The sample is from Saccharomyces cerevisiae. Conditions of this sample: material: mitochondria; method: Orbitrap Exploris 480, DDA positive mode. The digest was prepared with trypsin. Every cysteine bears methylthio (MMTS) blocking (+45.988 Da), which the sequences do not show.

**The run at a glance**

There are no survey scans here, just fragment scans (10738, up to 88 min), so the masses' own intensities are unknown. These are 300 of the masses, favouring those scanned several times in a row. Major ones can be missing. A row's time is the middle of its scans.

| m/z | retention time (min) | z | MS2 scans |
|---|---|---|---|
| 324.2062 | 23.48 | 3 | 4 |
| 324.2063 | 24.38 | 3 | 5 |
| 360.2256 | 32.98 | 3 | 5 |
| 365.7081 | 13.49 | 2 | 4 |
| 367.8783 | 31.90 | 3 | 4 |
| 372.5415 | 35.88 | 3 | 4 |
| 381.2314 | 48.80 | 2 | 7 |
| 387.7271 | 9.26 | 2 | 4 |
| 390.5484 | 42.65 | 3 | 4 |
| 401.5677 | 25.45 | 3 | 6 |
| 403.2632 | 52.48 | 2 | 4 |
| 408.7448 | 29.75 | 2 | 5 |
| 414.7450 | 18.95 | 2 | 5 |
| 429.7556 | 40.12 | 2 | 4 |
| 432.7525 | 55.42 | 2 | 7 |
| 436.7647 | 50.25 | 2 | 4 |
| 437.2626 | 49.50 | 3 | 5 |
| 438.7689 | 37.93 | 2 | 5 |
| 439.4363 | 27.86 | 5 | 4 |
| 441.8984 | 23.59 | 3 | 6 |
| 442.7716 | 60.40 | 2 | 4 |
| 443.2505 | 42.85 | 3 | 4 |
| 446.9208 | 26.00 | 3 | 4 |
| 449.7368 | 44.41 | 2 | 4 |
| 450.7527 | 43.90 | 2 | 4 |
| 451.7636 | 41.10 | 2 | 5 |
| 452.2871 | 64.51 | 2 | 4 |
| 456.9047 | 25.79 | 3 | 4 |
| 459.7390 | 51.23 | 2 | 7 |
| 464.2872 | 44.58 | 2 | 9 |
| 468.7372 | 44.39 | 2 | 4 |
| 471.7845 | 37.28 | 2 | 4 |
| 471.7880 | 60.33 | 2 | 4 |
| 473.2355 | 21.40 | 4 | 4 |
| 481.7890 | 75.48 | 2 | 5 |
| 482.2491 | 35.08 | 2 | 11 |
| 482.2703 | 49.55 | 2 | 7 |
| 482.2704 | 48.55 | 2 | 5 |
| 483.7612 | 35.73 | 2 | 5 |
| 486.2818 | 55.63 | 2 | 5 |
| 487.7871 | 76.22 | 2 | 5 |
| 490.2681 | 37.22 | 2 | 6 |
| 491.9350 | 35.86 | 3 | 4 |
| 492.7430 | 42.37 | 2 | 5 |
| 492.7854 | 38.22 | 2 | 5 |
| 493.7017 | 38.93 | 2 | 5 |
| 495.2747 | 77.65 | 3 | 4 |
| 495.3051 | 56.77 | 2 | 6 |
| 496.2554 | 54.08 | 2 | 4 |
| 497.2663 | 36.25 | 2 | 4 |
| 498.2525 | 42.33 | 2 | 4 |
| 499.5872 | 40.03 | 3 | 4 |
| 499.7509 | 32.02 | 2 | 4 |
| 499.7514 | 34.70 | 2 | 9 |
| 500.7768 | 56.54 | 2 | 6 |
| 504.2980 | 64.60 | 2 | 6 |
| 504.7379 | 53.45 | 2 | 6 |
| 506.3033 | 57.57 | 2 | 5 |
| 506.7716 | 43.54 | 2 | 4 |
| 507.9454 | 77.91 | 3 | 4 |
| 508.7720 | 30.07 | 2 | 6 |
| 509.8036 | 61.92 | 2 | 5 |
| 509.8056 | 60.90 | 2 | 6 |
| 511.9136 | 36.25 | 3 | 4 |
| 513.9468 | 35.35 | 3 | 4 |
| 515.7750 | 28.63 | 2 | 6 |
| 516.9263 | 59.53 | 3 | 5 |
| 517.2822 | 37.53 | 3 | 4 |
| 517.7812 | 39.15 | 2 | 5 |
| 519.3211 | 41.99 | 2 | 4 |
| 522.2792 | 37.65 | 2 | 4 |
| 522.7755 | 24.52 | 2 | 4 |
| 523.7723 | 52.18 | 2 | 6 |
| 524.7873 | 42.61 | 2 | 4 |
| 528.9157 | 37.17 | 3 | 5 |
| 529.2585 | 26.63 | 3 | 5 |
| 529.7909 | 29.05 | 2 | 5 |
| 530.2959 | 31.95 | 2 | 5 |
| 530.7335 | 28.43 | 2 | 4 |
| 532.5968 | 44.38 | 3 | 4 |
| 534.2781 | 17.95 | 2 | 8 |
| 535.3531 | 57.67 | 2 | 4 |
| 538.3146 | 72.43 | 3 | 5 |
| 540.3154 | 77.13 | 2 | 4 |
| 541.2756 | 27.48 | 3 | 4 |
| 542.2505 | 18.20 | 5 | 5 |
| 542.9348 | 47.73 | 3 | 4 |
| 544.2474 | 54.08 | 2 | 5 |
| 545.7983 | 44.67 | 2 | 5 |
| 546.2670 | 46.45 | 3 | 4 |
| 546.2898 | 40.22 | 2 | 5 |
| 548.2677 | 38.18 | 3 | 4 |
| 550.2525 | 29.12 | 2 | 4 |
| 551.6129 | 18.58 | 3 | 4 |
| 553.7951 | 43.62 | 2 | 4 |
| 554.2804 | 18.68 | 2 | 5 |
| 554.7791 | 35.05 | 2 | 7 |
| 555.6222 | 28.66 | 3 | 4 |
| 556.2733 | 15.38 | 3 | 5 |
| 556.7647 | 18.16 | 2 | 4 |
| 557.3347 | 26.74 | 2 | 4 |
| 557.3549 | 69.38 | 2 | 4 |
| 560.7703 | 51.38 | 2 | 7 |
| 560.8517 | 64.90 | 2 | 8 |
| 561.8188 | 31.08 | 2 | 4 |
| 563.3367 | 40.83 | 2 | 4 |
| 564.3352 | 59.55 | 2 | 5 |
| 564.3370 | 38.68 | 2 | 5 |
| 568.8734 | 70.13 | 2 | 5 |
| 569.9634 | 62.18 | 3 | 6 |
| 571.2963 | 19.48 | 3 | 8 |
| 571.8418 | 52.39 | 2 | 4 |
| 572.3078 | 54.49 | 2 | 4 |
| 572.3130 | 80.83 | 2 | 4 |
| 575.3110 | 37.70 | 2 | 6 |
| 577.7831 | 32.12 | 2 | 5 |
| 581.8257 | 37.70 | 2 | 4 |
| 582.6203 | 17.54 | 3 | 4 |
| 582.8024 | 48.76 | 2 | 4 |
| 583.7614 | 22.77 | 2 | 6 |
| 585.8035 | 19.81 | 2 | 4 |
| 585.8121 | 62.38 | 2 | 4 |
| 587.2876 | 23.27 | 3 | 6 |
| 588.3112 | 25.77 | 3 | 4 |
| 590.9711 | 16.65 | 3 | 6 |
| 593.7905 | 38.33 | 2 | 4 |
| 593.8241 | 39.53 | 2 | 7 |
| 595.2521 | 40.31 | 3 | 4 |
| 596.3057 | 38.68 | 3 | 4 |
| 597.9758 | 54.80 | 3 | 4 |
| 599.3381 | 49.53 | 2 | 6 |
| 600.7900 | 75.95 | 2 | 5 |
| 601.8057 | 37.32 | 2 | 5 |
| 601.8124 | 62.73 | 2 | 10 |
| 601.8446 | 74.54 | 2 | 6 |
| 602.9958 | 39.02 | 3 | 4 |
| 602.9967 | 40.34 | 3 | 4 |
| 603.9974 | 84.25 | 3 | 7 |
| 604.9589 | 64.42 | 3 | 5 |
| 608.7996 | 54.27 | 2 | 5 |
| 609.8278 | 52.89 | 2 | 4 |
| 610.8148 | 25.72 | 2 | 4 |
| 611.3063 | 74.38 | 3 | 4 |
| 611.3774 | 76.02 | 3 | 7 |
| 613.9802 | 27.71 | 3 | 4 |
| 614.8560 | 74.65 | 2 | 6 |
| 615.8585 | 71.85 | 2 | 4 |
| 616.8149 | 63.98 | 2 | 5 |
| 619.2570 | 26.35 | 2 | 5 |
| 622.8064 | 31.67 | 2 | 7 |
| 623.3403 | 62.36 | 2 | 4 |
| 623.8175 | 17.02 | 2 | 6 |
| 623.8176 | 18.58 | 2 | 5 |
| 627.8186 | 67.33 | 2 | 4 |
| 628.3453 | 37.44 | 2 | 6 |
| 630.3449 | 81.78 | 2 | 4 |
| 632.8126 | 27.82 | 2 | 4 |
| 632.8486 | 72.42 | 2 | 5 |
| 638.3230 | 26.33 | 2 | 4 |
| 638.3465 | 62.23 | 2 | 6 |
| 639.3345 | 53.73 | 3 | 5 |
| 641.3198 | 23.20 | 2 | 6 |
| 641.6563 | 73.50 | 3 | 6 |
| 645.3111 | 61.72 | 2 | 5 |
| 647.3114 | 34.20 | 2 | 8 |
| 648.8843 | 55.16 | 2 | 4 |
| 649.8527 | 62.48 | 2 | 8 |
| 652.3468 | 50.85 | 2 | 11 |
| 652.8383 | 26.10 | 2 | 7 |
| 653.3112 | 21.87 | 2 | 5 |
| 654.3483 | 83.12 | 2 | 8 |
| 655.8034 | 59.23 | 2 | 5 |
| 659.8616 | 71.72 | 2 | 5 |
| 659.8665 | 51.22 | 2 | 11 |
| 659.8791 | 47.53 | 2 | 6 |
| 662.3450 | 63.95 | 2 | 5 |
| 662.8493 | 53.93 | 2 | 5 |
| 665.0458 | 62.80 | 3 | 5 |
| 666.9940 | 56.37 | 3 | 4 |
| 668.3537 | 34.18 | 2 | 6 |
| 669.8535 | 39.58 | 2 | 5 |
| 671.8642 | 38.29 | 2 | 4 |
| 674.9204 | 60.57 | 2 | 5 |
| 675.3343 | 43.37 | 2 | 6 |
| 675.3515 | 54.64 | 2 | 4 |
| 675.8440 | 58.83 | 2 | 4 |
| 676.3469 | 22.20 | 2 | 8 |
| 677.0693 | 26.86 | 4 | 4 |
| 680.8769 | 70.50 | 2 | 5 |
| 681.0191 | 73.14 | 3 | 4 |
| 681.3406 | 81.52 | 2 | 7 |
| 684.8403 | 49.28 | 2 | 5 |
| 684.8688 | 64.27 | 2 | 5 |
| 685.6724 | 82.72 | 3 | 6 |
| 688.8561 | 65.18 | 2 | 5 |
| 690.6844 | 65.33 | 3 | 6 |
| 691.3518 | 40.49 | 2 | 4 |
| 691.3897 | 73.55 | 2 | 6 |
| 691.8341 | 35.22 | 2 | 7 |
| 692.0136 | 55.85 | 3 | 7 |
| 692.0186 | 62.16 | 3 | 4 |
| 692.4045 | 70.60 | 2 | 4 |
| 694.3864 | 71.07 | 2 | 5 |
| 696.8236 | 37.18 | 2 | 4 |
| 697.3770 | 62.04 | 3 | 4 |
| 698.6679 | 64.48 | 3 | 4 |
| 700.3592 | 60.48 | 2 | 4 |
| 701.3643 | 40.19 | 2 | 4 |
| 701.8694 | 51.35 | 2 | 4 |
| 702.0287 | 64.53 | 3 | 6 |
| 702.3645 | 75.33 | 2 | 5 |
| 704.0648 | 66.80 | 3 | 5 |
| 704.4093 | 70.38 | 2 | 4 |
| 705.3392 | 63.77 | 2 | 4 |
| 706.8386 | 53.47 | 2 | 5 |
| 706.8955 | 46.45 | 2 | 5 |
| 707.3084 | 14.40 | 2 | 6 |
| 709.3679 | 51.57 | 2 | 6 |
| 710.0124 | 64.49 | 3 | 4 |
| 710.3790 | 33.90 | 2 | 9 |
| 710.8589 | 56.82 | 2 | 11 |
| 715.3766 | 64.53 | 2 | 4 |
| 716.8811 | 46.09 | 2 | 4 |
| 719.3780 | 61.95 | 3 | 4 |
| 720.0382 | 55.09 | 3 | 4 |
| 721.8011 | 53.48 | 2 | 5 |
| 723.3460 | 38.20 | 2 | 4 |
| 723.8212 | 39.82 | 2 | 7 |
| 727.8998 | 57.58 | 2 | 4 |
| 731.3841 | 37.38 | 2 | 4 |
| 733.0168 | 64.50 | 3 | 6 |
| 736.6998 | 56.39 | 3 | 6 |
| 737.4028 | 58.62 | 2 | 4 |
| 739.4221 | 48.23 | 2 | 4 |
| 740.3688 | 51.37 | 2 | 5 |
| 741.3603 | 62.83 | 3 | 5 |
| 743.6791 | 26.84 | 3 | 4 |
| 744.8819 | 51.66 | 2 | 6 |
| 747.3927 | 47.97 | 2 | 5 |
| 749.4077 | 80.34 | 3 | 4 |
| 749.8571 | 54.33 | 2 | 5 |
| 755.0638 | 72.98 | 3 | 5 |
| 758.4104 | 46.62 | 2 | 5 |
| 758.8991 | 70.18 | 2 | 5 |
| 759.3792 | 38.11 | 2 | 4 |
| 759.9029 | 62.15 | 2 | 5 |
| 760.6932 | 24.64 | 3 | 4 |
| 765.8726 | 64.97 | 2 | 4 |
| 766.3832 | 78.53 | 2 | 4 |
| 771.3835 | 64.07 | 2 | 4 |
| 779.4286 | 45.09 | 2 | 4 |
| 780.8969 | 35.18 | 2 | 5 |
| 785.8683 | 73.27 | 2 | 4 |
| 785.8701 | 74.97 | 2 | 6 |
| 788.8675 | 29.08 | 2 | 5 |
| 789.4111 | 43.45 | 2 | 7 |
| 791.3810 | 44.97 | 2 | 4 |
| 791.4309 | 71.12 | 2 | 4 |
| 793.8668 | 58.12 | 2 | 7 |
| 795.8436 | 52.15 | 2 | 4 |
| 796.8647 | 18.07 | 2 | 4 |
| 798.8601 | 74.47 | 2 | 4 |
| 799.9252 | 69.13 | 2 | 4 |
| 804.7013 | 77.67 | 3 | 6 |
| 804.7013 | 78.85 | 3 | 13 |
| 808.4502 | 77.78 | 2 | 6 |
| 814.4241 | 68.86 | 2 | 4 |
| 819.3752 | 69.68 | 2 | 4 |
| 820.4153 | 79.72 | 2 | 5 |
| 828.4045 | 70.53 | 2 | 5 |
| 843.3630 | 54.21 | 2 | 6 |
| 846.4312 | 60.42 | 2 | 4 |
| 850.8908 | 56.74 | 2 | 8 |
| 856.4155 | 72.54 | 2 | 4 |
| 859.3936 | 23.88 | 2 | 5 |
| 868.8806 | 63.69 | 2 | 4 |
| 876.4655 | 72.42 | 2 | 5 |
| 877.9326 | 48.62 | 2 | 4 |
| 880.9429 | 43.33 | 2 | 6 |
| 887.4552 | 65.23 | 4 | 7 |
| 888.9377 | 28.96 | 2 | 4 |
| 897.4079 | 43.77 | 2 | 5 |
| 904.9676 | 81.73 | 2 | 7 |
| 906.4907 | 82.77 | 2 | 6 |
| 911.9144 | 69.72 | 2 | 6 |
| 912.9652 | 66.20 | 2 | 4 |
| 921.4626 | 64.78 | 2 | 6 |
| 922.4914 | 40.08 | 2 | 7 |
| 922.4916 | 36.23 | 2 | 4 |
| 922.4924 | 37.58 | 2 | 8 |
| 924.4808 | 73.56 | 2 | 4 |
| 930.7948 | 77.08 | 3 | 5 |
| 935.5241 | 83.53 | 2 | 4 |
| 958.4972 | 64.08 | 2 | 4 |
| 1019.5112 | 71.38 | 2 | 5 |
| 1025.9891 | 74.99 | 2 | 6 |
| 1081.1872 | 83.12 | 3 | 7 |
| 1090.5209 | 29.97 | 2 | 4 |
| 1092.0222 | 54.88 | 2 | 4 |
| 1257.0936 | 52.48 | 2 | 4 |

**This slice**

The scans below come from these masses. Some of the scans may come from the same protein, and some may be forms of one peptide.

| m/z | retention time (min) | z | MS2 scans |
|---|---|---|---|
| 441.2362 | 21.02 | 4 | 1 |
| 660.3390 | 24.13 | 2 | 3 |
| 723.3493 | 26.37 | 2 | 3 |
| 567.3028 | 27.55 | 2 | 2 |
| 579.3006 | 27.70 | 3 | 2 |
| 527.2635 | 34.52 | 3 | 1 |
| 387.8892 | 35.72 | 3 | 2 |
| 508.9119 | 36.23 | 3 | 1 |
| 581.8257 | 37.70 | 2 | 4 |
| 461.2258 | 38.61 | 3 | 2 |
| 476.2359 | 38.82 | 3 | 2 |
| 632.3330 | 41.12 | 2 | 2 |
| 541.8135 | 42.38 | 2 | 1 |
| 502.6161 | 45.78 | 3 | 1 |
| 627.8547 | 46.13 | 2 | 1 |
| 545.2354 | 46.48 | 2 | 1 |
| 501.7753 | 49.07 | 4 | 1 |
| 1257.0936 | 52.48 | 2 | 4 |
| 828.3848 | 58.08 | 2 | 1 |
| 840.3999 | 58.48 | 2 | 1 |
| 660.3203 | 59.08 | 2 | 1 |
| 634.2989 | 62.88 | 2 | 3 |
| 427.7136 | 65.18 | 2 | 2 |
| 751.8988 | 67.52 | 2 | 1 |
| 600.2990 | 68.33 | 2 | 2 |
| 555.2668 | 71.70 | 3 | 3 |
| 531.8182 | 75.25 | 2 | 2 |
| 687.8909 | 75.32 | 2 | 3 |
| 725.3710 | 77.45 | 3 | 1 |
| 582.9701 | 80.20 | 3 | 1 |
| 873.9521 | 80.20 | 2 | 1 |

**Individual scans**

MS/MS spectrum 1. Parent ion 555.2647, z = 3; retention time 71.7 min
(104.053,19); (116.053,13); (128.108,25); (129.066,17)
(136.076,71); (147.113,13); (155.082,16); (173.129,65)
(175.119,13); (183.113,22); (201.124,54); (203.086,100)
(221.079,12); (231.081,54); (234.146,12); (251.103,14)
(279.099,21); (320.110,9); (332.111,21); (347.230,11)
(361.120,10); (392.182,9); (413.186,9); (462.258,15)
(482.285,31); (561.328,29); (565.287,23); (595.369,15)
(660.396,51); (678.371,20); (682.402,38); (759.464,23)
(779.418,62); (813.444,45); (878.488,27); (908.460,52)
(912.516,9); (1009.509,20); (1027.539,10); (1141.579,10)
Peptide call: YDLMNDVMSLGIHR 90%
Source protein: 2-methoxy-6-polyprenyl-1,4-benzoquinol methylase, mitochondrial (COQ5, P49017)
What each peak is: 175.119 (y1), 482.285 (y4), 595.369 (y5), 682.402 (y6), 813.444 (y7), 912.516 (y8), 1027.539 (y9), 1141.579 (y10), 279.099 (b2), 392.182 (b3), 251.103 (a2), 361.120 (internal MND), 104.053 (Imm-M), 136.076 (Imm-Y)

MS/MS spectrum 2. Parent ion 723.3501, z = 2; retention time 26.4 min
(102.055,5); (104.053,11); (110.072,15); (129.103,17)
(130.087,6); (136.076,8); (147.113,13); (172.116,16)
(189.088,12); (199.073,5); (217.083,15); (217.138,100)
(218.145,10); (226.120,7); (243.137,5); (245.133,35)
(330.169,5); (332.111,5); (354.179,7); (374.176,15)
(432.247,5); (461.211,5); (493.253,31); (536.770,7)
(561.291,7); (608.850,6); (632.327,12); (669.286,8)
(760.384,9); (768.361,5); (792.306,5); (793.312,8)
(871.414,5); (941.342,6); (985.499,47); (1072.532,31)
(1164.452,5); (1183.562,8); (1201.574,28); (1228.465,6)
Peptide call: MIESPQQAEDVAK 99%
Source protein: Succinate--CoA ligase [ADP-forming] subunit beta, mitochondrial (LSC2, P53312)
What each peak is: 147.113 (y1), 432.247 (y4), 561.291 (y5), 632.327 (y6), 760.384 (y7), 985.499 (y9), 493.253 (y9(2+)), 1072.532 (y10), 536.770 (y10(2+)), 1201.574 (y11), 245.133 (b2), 374.176 (b3), 461.211 (b4), 129.103 (y1-18), 130.087 (y1-17), 871.414 (y8-17), 1183.562 (y11-18), 217.138 (a2), 189.088 (internal ES-28), 199.073 (internal ES-18), 217.083 (internal ES), 226.120 (internal PQ), 243.137 (internal IE), 330.169 (internal IES), 354.179 (internal PQQ), 669.286 (internal PQQAED), 102.055 (Imm-E), 104.053 (Imm-M)

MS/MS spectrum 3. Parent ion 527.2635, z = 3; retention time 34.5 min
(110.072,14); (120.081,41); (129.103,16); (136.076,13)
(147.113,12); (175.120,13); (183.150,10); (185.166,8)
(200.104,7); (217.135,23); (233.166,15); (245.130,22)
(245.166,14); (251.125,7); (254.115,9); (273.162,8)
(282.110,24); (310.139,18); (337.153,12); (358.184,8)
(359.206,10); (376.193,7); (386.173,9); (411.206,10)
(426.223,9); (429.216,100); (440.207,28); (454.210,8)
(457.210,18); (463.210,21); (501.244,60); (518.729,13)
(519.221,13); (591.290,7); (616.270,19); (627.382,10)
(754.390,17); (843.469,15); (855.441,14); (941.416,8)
Peptide call: FLIHNEPIDPNDR 90%
Source protein: Long-chain-fatty-acid--CoA ligase 3 (FAA3, P39002)
What each peak is: 175.120 (y1), 501.244 (y4), 251.125 (y4(2+)), 616.270 (y5), 754.390 (b6), 426.223 (b7(2+)), 233.166 (a2), 110.072 (Imm-H), 120.081 (Imm-F)

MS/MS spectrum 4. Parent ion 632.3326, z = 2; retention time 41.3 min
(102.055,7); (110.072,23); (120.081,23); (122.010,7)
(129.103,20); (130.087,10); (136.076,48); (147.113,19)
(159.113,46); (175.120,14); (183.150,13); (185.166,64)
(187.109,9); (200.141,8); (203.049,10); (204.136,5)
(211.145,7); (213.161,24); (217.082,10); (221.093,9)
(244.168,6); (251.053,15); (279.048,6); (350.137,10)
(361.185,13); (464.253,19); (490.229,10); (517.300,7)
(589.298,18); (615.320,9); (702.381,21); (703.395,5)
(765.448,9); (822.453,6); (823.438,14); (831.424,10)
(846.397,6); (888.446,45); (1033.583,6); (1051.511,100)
Peptide call: VIYGELVEGER 99%
Source protein: Small ribosomal subunit protein mS45 (MRPS35, P53292)
What each peak is: 175.120 (y1), 361.185 (y3), 490.229 (y4), 589.298 (y5), 702.381 (y6), 831.424 (y7), 888.446 (y8), 1051.511 (y9), 213.161 (b2), 185.166 (a2), 221.093 (internal YG), 350.137 (internal YGE), 102.055 (Imm-E), 136.076 (Imm-Y)

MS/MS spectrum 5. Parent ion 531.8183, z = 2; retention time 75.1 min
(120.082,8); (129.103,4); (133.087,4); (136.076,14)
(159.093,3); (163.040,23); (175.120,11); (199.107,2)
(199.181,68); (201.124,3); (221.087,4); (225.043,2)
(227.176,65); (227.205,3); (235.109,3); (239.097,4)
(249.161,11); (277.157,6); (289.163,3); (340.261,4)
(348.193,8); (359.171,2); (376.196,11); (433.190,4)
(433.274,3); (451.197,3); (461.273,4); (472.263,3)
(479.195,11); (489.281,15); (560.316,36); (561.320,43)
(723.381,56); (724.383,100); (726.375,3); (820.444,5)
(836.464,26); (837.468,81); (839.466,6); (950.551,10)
Peptide call: unknown

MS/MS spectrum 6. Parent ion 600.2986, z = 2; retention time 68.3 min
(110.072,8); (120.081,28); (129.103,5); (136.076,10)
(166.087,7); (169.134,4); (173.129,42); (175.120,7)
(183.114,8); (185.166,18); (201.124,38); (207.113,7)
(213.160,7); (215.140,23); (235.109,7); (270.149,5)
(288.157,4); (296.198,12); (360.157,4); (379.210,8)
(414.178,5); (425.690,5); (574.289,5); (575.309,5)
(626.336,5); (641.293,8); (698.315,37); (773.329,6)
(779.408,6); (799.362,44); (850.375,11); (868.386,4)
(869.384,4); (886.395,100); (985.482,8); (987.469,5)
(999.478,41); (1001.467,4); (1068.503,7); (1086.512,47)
Peptide call: ISLSTGCLGFR 99%
Source protein: Small ribosomal subunit protein uS11m (MRPS18, P42847)
What each peak is: 175.120 (y1), 379.210 (y3), 641.293 (y5), 698.315 (y6), 799.362 (y7), 886.395 (y8), 999.478 (y9), 1086.512 (y10), 201.124 (b2), 868.386 (y8-18), 1068.503 (y10-18), 183.114 (b2-18), 296.198 (b3-18), 173.129 (a2), 270.149 (internal SLS-18), 288.157 (internal SLS), 120.081 (Imm-F), 869.384 (y8-18 13C)

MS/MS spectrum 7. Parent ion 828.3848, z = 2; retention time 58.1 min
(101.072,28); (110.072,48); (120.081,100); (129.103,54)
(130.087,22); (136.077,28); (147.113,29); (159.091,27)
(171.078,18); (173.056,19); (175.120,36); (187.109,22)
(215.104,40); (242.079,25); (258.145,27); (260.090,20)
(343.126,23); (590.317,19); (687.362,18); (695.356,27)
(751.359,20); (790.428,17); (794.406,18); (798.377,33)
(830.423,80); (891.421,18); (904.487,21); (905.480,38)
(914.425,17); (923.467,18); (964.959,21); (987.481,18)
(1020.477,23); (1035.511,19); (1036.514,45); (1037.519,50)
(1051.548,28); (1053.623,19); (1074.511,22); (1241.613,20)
Peptide call: VDSDGFMNSLNSIEK 90%
Source protein: Acyl-protein thioesterase 1 (YLR118C, Q12354)
What each peak is: 147.113 (y1), 590.317 (y5), 790.428 (y7), 904.487 (y8), 1035.511 (y9), 215.104 (b2), 129.103 (y1-18), 130.087 (y1-17), 258.145 (y2-18), 187.109 (a2), 242.079 (internal SDG-18), 260.090 (internal SDG), 120.081 (Imm-F)

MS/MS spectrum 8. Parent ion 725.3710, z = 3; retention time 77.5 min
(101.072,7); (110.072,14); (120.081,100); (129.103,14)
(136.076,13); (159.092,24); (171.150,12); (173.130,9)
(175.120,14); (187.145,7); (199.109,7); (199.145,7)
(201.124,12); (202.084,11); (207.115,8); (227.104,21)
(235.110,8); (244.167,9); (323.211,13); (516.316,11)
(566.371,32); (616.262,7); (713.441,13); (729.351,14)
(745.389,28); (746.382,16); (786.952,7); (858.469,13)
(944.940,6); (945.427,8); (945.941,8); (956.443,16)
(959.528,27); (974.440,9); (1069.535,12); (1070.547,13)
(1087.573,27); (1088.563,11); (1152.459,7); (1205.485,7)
Peptide call: DGKGEEIGSTIQTLNDLIDR 90%
Source protein: Tricalbin-1 (TCB1, Q12466)
What each peak is: 175.120 (y1), 516.316 (y4), 745.389 (y6), 858.469 (y7), 959.528 (y8), 1087.573 (y9), 616.262 (b6), 729.351 (b7), 974.440 (b10), 1070.547 (y9-17), 235.110 (b5-18(2+)), 956.443 (b10-18), 1069.535 (b11-18), 101.072 (Imm-Q)

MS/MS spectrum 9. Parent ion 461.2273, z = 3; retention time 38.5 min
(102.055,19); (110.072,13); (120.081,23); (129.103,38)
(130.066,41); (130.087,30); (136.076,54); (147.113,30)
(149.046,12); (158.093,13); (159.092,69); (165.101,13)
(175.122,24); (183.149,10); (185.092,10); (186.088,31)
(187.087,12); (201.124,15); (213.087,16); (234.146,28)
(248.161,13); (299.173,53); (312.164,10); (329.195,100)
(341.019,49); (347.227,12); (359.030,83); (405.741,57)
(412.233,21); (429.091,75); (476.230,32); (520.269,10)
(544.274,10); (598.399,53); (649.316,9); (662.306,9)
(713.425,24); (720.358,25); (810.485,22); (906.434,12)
Peptide call: KYDIEAWM(+15.99)PGR 90%
Source protein: Serine--tRNA ligase, mitochondrial (DIA4, P38705)
What each peak is: 175.122 (y1), 329.195 (y3), 165.101 (y3(2+)), 476.230 (y4), 662.306 (y5), 520.269 (b4), 649.316 (b5), 720.358 (b6), 906.434 (b7), 158.093 (y1-17), 312.164 (y3-17), 412.233 (y4-64), 102.055 (Imm-E), 136.076 (Imm-Y), 159.092 (Imm-W)

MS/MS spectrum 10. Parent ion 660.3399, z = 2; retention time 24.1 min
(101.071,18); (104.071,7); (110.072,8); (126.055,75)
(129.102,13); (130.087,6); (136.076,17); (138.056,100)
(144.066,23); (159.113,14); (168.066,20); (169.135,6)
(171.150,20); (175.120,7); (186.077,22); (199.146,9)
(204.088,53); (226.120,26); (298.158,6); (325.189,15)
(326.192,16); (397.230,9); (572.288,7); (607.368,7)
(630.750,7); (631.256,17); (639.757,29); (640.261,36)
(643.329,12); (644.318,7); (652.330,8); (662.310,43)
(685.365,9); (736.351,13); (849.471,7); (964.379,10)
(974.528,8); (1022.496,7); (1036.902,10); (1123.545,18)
Peptide call: VVTSEQVDDLSK 60%; else other 40%
Source protein: Iron-sulfur cluster assembly factor IBA57, mitochondrial (IBA57, P47158), if the peptide is right
What each peak is: 199.146 (b2), 644.318 (b6), 129.102 (y1-18), 130.087 (y1-17), 171.150 (a2), 101.071 (Imm-Q)

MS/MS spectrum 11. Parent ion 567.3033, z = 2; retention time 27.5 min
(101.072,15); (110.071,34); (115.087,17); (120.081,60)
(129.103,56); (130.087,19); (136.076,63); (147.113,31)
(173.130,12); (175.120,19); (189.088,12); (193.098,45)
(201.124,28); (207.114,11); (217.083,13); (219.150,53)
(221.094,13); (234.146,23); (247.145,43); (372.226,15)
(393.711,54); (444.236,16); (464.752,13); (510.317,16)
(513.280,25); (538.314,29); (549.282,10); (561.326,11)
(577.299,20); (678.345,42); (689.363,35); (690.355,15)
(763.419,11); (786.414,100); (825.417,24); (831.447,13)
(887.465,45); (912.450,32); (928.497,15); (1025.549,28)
Peptide call: FVTPGSEQIR 70%; else other 30%
Source protein: Homocitrate dehydratase, mitochondrial (ACO2, P39533), if the peptide is right
What each peak is: 175.120 (y1), 689.363 (y6), 786.414 (y7), 393.711 (y7(2+)), 887.465 (y8), 444.236 (y8(2+)), 247.145 (b2), 219.150 (a2), 101.072 (Imm-Q), 120.081 (Imm-F)

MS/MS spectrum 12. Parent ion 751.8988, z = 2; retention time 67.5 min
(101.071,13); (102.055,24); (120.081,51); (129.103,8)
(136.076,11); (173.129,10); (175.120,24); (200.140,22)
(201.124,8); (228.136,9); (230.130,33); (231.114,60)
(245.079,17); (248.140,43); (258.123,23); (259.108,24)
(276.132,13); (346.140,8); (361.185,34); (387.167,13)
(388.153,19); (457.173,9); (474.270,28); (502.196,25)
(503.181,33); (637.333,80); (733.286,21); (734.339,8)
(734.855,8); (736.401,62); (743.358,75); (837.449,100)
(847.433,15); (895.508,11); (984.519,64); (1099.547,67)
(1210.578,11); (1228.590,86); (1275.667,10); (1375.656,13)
Peptide call: NLSDLIHSSFLEK 60%; else other 40%
Source protein: Mitochondrial 15S rRNA processing factor CCM1 (CCM1, P48237), if the peptide is right
What each peak is: 847.433 (y7), 1275.667 (y11), 228.136 (b2), 129.103 (y1-18), 200.140 (a2), 102.055 (Imm-E), 120.081 (Imm-F)

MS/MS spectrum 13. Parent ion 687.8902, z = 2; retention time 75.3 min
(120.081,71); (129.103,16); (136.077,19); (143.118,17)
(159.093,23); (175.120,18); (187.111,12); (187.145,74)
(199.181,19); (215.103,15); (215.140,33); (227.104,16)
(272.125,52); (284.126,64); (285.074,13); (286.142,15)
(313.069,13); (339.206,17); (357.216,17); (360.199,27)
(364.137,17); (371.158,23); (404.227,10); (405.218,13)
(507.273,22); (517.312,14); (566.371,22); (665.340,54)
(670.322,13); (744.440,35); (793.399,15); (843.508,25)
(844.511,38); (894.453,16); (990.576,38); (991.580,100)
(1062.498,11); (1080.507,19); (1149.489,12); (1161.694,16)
Peptide call: VDGIFVNILTQR 99%
Source protein: ATPase synthesis protein 25, mitochondrial (ATP25, Q03153)
What each peak is: 175.120 (y1), 404.227 (y3), 517.312 (y4), 744.440 (y6), 843.508 (y7), 990.576 (y8), 215.103 (b2), 272.125 (b3), 187.111 (a2), 286.142 (internal DGI), 120.081 (Imm-F)

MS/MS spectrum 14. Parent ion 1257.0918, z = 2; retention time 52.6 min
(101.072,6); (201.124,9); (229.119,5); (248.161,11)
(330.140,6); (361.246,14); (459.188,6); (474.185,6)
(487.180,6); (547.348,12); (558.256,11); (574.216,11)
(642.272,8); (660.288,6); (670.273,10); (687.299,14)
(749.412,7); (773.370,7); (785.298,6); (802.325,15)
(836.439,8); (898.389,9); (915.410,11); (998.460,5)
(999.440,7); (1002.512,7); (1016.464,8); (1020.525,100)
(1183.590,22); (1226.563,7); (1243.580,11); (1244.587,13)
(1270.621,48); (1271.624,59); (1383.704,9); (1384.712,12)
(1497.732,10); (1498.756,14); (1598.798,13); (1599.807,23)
Peptide call: DISNQEDITNISYPSSSDSVLTK 90%
Source protein: Small ribosomal subunit protein uS11m (MRPS18, P42847)
What each peak is: 248.161 (y2), 361.246 (y3), 547.348 (y5), 749.412 (y7), 836.439 (y8), 1020.525 (y10), 1183.590 (y11), 1270.621 (y12), 1383.704 (y13), 1598.798 (y15), 229.119 (b2), 558.256 (b5), 687.299 (b6), 802.325 (b7), 915.410 (b8), 1016.464 (b9), 1243.580 (b11), 1002.512 (y10-18), 670.273 (b6-17), 785.298 (b7-17), 898.389 (b8-17), 999.440 (b9-17), 1226.563 (b11-17), 201.124 (a2), 330.140 (internal SNQ), 459.188 (internal SNQE), 474.185 (internal PSSSD), 487.180 (internal NQED), 101.072 (Imm-Q), 1244.587 (b11 13C), 1271.624 (y12 13C), 1384.712 (y13 13C), 1599.807 (y15 13C)

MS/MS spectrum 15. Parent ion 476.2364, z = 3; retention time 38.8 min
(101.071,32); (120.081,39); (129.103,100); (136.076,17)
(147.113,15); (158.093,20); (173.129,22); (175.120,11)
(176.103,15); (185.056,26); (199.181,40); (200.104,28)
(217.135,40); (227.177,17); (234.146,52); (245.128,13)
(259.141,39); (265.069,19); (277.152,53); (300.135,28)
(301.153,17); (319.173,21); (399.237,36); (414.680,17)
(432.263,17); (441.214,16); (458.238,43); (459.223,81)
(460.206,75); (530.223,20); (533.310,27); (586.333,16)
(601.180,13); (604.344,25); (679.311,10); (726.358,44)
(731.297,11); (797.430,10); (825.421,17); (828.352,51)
Peptide call: LLQPFPSNPHCK 90%
Source protein: Small ribosomal subunit protein mS45 (MRPS35, P53292)
What each peak is: 147.113 (y1), 530.223 (y4), 731.297 (y6), 828.352 (y7), 414.680 (y7(2+)), 227.177 (b2), 129.103 (y1-18), 199.181 (a2), 101.071 (Imm-Q), 120.081 (Imm-F)

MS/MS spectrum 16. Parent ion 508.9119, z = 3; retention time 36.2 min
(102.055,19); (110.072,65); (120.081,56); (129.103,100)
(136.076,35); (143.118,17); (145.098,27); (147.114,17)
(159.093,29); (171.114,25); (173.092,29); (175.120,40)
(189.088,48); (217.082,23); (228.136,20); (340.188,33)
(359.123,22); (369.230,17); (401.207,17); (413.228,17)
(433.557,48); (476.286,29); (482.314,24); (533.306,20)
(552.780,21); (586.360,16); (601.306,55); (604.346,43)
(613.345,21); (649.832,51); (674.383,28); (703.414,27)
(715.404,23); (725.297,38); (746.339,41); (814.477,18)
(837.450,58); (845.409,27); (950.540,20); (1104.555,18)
Peptide call: SEDNEIYEELKR 90%
Source protein: Protein NSG2 (NSG2, P53898)
What each peak is: 175.120 (y1), 674.383 (y5), 837.450 (y6), 950.540 (y7), 217.082 (b2), 189.088 (a2), 102.055 (Imm-E), 136.076 (Imm-Y)

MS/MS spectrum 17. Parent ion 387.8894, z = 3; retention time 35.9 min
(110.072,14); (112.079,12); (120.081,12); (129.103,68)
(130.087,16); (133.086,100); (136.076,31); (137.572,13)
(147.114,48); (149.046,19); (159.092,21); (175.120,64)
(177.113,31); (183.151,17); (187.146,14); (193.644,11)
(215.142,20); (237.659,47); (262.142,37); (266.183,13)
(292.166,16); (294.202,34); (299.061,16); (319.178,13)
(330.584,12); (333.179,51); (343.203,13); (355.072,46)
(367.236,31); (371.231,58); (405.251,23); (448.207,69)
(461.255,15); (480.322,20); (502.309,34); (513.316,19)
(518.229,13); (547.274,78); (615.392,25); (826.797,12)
Peptide call: YKLPIVDADK 99%
Source protein: Dephospho-CoA kinase CAB5 (CAB5, Q03941)
What each peak is: 147.114 (y1), 262.142 (y2), 333.179 (y3), 448.207 (y4), 547.274 (y5), 292.166 (b2), 405.251 (b3), 502.309 (b4), 615.392 (b5), 129.103 (y1-18), 130.087 (y1-17), 136.076 (Imm-Y)

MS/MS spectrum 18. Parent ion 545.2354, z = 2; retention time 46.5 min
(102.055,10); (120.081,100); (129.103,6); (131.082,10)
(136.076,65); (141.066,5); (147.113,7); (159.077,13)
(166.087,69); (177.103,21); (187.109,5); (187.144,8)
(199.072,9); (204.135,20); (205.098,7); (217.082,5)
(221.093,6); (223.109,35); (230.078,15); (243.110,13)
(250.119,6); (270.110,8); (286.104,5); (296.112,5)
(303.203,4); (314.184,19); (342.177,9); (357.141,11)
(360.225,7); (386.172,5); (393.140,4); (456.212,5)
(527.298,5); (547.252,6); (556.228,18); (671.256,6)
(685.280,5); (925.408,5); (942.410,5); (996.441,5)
Peptide call: FGTIDPYCK 90%
Source protein: Tricalbin-1 (TCB1, Q12466)
What each peak is: 147.113 (y1), 296.112 (y2), 556.228 (y4), 671.256 (y5), 942.410 (y8), 205.098 (b2), 129.103 (y1-18), 177.103 (a2), 131.082 (internal GT-28), 141.066 (internal GT-18), 159.077 (internal GT), 120.081 (Imm-F), 136.076 (Imm-Y)

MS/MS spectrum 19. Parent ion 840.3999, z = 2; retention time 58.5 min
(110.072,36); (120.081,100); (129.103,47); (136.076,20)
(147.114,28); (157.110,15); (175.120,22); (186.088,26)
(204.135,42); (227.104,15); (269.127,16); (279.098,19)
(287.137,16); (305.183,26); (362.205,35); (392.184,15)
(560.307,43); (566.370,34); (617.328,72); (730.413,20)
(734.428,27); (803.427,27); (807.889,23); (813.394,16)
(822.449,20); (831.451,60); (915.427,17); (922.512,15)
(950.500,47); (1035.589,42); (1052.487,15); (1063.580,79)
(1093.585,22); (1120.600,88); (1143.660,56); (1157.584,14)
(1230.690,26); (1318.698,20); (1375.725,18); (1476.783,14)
Relative to scan 1, the neutral mass is about 16.01 Da heavier. The peaks in common include that scan's b2, b3 and y1. Shifted by that mass: that scan's y10 to 1157.584.
Peptide call: YDLMNDVM(+15.99)SLGIHR 85%; else other 15%
Source protein: 2-methoxy-6-polyprenyl-1,4-benzoquinol methylase, mitochondrial (COQ5, P49017)
What each peak is: 175.120 (y1), 1157.584 (y10), 279.098 (b2), 392.184 (b3), 157.110 (y1-18), 110.072 (Imm-H), 136.076 (Imm-Y)

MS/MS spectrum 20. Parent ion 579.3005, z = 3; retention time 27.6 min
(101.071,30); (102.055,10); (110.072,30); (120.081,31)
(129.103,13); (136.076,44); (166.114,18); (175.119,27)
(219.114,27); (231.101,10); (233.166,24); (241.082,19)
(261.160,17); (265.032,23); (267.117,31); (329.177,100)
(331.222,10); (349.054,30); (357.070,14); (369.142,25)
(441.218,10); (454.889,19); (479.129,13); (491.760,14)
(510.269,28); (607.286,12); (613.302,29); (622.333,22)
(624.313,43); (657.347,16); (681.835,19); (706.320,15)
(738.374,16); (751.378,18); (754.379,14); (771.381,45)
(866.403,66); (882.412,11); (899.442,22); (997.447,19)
Compared with scan 3, the neutral mass is about 156.11 Da heavier. Recurring here: that scan's y1. Shifted by that mass, divided by the ion's charge: scan 3's y4 to 657.347 (y5 here), y4(2+) to 329.177 (y5(2+) here).
Peptide call: FLIHNEPIDPNDRR 99%
Source protein: Long-chain-fatty-acid--CoA ligase 3 (FAA3, P39002)
What each peak is: 175.119 (y1), 331.222 (y2), 166.114 (y2(2+)), 657.347 (y5), 329.177 (y5(2+)), 491.760 (y8(2+)), 613.302 (y10(2+)), 681.835 (y11(2+)), 454.889 (y11(3+)), 738.374 (y12(2+)), 261.160 (b2), 233.166 (a2), 102.055 (Imm-E), 110.072 (Imm-H), 120.081 (Imm-F)

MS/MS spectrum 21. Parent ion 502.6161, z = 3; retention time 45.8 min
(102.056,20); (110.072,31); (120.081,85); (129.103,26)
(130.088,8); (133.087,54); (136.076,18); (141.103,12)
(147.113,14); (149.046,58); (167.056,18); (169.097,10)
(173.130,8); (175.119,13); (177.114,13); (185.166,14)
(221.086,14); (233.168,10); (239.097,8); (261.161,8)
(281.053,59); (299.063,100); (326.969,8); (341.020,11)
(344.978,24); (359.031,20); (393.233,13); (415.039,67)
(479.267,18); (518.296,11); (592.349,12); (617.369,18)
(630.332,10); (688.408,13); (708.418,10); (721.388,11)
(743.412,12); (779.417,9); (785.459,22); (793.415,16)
Peptide call: HVLELEPAVETLR 99%
Source protein: Small ribosomal subunit protein mS45 (MRPS35, P53292)
What each peak is: 175.119 (y1), 518.296 (y4), 617.369 (y5), 688.408 (y6), 785.459 (y7), 393.233 (y7(2+)), 479.267 (b4), 592.349 (b5), 721.388 (b6), 102.056 (Imm-E), 110.072 (Imm-H)

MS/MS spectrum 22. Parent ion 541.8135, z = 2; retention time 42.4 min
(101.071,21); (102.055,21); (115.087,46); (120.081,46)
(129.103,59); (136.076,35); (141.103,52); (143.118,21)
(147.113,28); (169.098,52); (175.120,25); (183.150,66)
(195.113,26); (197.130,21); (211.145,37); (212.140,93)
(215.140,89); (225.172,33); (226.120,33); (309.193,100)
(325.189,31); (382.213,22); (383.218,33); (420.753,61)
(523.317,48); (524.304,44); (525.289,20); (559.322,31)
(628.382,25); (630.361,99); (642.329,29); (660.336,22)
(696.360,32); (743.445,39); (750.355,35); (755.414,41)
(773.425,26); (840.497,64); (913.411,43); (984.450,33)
Peptide call: EIPLAGLGANK 99%
Source protein: Serine--tRNA ligase, mitochondrial (DIA4, P38705)
What each peak is: 147.113 (y1), 559.322 (y6), 630.361 (y7), 743.445 (y8), 840.497 (y9), 420.753 (y9(2+)), 129.103 (y1-18), 102.055 (a1), 215.140 (a2)

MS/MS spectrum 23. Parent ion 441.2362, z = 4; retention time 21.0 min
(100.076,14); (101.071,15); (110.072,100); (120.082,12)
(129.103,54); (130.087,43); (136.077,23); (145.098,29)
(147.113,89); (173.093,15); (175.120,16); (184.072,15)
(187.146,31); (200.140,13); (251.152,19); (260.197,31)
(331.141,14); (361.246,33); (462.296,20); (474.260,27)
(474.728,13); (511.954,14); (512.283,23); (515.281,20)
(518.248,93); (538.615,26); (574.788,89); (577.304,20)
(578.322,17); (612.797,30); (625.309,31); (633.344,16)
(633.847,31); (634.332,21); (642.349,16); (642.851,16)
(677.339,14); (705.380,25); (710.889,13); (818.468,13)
Peptide call: NNLHQSIHIQDTTIK 99%
Source protein: Mitochondrial translation optimization protein 1 (MTO1, P53070)
What each peak is: 147.113 (y1), 260.197 (y2), 361.246 (y3), 462.296 (y4), 705.380 (y6), 818.468 (y7), 578.322 (y10(2+)), 642.349 (y11(2+)), 710.889 (y12(2+)), 474.260 (y12(3+)), 511.954 (y13(3+)), 129.103 (y1-18), 130.087 (y1-17), 633.344 (y11-18(2+)), 633.847 (y11-17(2+)), 251.152 (internal LH), 101.071 (Imm-Q), 110.072 (Imm-H), 642.851 (y11(2+) 13C)

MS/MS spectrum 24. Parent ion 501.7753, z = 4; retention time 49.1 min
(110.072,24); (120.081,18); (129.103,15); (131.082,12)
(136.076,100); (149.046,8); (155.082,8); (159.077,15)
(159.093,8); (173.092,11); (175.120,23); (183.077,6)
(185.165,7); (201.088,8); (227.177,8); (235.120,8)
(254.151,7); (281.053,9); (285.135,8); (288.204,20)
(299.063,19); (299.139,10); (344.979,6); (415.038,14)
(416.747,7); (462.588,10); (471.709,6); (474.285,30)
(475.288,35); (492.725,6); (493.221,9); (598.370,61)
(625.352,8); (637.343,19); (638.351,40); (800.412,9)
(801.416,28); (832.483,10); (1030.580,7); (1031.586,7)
Peptide call: TGVLTFHFAPTPHPINVR 90%
Source protein: Manganese resistance protein MNR2 (MNR2, P35724)
What each peak is: 175.120 (y1), 598.370 (y5), 832.483 (y7), 416.747 (y7(2+)), 1030.580 (y9), 462.588 (y12(3+)), 159.077 (b2), 131.082 (a2), 110.072 (Imm-H), 120.081 (Imm-F), 1031.586 (y9 13C)

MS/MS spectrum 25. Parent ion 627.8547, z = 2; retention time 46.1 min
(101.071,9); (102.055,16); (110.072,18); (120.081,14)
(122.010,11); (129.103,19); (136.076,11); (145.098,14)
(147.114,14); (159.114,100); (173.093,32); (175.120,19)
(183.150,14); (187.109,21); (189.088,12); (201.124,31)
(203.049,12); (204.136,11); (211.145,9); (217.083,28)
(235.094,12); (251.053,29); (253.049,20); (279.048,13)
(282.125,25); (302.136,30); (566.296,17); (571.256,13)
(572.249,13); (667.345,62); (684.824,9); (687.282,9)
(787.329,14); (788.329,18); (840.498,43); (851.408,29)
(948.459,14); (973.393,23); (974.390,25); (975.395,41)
Peptide call: TAEIPLAGLGANK 60%; else other 40%
Source protein: Serine--tRNA ligase, mitochondrial (DIA4, P38705), if the peptide is right
What each peak is: 147.114 (y1), 840.498 (y9), 173.093 (b2), 302.136 (b3), 129.103 (y1-18), 145.098 (a2), 102.055 (Imm-E)

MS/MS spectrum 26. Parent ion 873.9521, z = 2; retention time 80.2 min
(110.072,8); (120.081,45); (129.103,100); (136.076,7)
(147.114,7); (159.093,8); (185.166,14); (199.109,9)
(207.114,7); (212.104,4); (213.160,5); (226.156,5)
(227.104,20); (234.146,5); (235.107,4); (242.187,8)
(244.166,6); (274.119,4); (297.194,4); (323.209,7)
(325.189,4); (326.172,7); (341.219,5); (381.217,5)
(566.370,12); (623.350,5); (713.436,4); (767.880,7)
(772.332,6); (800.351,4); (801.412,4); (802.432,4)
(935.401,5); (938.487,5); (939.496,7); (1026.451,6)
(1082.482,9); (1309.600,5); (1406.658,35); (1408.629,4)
Peptide call: VLKPGGIFYCLEFSK 99%
Source protein: 2-methoxy-6-polyprenyl-1,4-benzoquinol methylase, mitochondrial (COQ5, P49017)
What each peak is: 147.114 (y1), 234.146 (y2), 381.217 (y3), 623.350 (y5), 772.332 (y6), 935.401 (y7), 1082.482 (y8), 1309.600 (y11), 1406.658 (y12), 767.880 (y13(2+)), 213.160 (b2), 129.103 (y1-18), 185.166 (a2), 212.104 (internal PGG), 325.189 (internal PGGI), 120.081 (Imm-F), 136.076 (Imm-Y)

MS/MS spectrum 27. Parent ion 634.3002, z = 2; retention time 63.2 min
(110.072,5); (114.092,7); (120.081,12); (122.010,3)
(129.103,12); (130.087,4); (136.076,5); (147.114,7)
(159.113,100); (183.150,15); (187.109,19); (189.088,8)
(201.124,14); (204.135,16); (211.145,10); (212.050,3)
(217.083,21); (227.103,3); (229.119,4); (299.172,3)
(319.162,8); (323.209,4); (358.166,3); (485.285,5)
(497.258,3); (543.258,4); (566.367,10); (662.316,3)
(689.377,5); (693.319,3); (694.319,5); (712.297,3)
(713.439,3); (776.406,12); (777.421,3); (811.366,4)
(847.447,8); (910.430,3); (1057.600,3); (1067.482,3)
Peptide call: DIEVVMDDFGK 98%
Source protein: Small ribosomal subunit protein uS11m (MRPS18, P42847)
What each peak is: 147.114 (y1), 204.135 (y2), 712.297 (y6), 811.366 (y7), 910.430 (y8), 229.119 (b2), 358.166 (b3), 129.103 (y1-18), 130.087 (y1-17), 187.109 (y2-17), 201.124 (a2), 120.081 (Imm-F)

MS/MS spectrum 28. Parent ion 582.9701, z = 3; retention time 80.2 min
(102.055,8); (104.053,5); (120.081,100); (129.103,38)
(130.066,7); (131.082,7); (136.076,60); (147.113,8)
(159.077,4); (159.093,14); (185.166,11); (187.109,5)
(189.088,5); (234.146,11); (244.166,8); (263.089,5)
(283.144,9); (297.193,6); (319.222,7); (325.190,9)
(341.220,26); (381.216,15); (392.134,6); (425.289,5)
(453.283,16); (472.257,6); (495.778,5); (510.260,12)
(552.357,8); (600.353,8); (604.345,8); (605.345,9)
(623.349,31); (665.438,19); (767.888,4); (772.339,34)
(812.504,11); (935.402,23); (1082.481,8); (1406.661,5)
The same neutral mass as scan 26, at another charge and at about the same time. The peaks in common include scan 26's y2, y3, y5, y6, y7, y8, y12 and y13(2+).
Peptide call: VLKPGGIFYCLEFSK 99%
Source protein: 2-methoxy-6-polyprenyl-1,4-benzoquinol methylase, mitochondrial (COQ5, P49017)
What each peak is: 147.113 (y1), 234.146 (y2), 381.216 (y3), 510.260 (y4), 623.349 (y5), 772.339 (y6), 935.402 (y7), 1082.481 (y8), 1406.661 (y12), 767.888 (y13(2+)), 552.357 (b6), 665.438 (b7), 812.504 (b8), 129.103 (y1-18), 605.345 (y5-18), 185.166 (a2), 263.089 (internal CL), 325.190 (internal PGGI), 392.134 (internal CLE), 472.257 (internal PGGIF), 102.055 (Imm-E), 120.081 (Imm-F), 136.076 (Imm-Y)

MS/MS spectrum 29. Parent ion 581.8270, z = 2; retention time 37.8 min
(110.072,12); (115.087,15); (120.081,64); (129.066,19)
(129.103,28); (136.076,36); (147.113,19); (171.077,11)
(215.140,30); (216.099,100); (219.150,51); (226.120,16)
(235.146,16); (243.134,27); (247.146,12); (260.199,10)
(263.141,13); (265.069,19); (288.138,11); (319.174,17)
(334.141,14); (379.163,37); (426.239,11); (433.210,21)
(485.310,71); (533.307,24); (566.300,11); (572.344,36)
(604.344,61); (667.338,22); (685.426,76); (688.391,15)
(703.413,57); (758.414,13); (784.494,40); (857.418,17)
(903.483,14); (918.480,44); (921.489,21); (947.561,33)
Peptide call: TNYVLSPQLK 99%
Source protein: Small ribosomal subunit protein mS45 (MRPS35, P53292)
What each peak is: 147.113 (y1), 260.199 (y2), 485.310 (y4), 572.344 (y5), 685.426 (y6), 784.494 (y7), 947.561 (y8), 216.099 (b2), 379.163 (b3), 129.103 (y1-18), 426.239 (internal LSPQ), 136.076 (Imm-Y)

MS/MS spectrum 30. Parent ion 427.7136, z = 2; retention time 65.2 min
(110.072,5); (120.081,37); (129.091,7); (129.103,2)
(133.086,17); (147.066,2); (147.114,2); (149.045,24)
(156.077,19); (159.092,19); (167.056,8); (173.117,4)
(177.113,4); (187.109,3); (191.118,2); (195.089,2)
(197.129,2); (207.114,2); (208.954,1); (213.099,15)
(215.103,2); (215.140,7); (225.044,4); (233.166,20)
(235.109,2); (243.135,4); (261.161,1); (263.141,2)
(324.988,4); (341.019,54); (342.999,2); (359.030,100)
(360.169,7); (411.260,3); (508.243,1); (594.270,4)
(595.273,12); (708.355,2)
Peptide call: unidentified

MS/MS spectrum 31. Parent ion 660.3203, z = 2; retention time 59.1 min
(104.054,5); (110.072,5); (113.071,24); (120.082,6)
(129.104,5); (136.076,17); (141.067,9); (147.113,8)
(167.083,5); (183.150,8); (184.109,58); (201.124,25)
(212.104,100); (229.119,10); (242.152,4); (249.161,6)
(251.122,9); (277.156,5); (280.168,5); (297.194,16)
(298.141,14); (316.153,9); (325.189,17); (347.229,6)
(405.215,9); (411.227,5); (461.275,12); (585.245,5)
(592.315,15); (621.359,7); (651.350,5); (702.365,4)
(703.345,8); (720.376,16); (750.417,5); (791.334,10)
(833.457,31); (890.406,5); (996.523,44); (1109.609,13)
Peptide call: DLSLVFGNHEST via the M+1 peak 80%; else other 20%
Source protein: Ferrochelatase, mitochondrial (HEM15, P16622), if the peptide is right
What each peak is: 791.334 (y7), 890.406 (y8), 229.119 (b2), 316.153 (b3), 298.141 (b3-18), 411.227 (b4-18), 201.124 (a2), 110.072 (Imm-H), 120.082 (Imm-F)

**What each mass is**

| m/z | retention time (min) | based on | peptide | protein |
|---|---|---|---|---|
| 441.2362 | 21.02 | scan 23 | NNLHQSIHIQDTTIK | MTO1 |
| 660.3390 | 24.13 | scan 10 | VVTSEQVDDLSK (uncertain) | IBA57, if the peptide is right |
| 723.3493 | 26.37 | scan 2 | MIESPQQAEDVAK | LSC2 |
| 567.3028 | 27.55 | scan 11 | FVTPGSEQIR (uncertain) | ACO2, if the peptide is right |
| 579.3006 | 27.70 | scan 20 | FLIHNEPIDPNDRR | FAA3 |
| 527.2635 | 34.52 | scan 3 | FLIHNEPIDPNDR | FAA3 |
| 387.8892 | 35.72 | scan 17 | YKLPIVDADK | CAB5 |
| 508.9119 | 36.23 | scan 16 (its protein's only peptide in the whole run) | SEDNEIYEELKR | NSG2 (rests on one peptide) |
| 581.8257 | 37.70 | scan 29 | TNYVLSPQLK | MRPS35 |
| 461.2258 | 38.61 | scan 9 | KYDIEAWM(+15.99)PGR | DIA4 |
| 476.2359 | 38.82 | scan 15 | LLQPFPSNPHCK | MRPS35 |
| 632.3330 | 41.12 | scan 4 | VIYGELVEGER | MRPS35 |
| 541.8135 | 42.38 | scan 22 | EIPLAGLGANK | DIA4 |
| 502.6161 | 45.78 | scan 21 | HVLELEPAVETLR | MRPS35 |
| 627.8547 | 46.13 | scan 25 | TAEIPLAGLGANK (uncertain) | DIA4, if the peptide is right |
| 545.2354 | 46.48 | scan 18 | FGTIDPYCK | TCB1 |
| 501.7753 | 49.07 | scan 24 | TGVLTFHFAPTPHPINVR | MNR2 |
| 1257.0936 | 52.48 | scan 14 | DISNQEDITNISYPSSSDSVLTK | MRPS18 |
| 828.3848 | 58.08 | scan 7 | VDSDGFMNSLNSIEK | YLR118C |
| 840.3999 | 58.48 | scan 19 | YDLMNDVM(+15.99)SLGIHR | COQ5 |
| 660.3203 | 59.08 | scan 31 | DLSLVFGNHEST via the M+1 peak (uncertain) | HEM15, if the peptide is right |
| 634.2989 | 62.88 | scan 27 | DIEVVMDDFGK | MRPS18 |
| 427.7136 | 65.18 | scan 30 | unassigned | - |
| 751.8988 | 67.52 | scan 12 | NLSDLIHSSFLEK (uncertain) | CCM1, if the peptide is right |
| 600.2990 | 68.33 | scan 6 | ISLSTGCLGFR | MRPS18 |
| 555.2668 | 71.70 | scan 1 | YDLMNDVMSLGIHR | COQ5 |
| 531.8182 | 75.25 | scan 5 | unassigned | - |
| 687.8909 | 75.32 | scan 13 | VDGIFVNILTQR | ATP25 |
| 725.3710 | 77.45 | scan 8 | DGKGEEIGSTIQTLNDLIDR | TCB1 |
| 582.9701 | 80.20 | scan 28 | VLKPGGIFYCLEFSK | COQ5 |
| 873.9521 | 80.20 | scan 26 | VLKPGGIFYCLEFSK | COQ5 |

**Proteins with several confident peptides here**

- Scans 1, 19, 26 and 28: 2 peptides of 2-methoxy-6-polyprenyl-1,4-benzoquinol methylase, mitochondrial (COQ5, P49017). These scans cover residues 78-91 and 216-230 of its 307 residues.
- Scans 3 and 20: 2 peptides of Long-chain-fatty-acid--CoA ligase 3 (FAA3, P39002). These scans cover residues 199-212 of its 694 residues.
- Scans 4, 15, 21 and 29: 4 peptides of Small ribosomal subunit protein mS45 (MRPS35, P53292). These scans cover residues 133-154, 260-272 and 294-304 of its 345 residues.
- Scans 6, 14 and 27: 3 peptides of Small ribosomal subunit protein uS11m (MRPS18, P42847). These scans cover residues 37-59, 124-134 and 164-174 of its 217 residues.
- Scans 8 and 18: 2 peptides of Tricalbin-1 (TCB1, Q12466). These scans cover residues 597-616 and 676-684 of its 1186 residues.
- Scans 9 and 22: 2 peptides of Serine--tRNA ligase, mitochondrial (DIA4, P38705). These scans cover residues 253-263 and 356-366 of its 446 residues. Scan 25 may belong here too.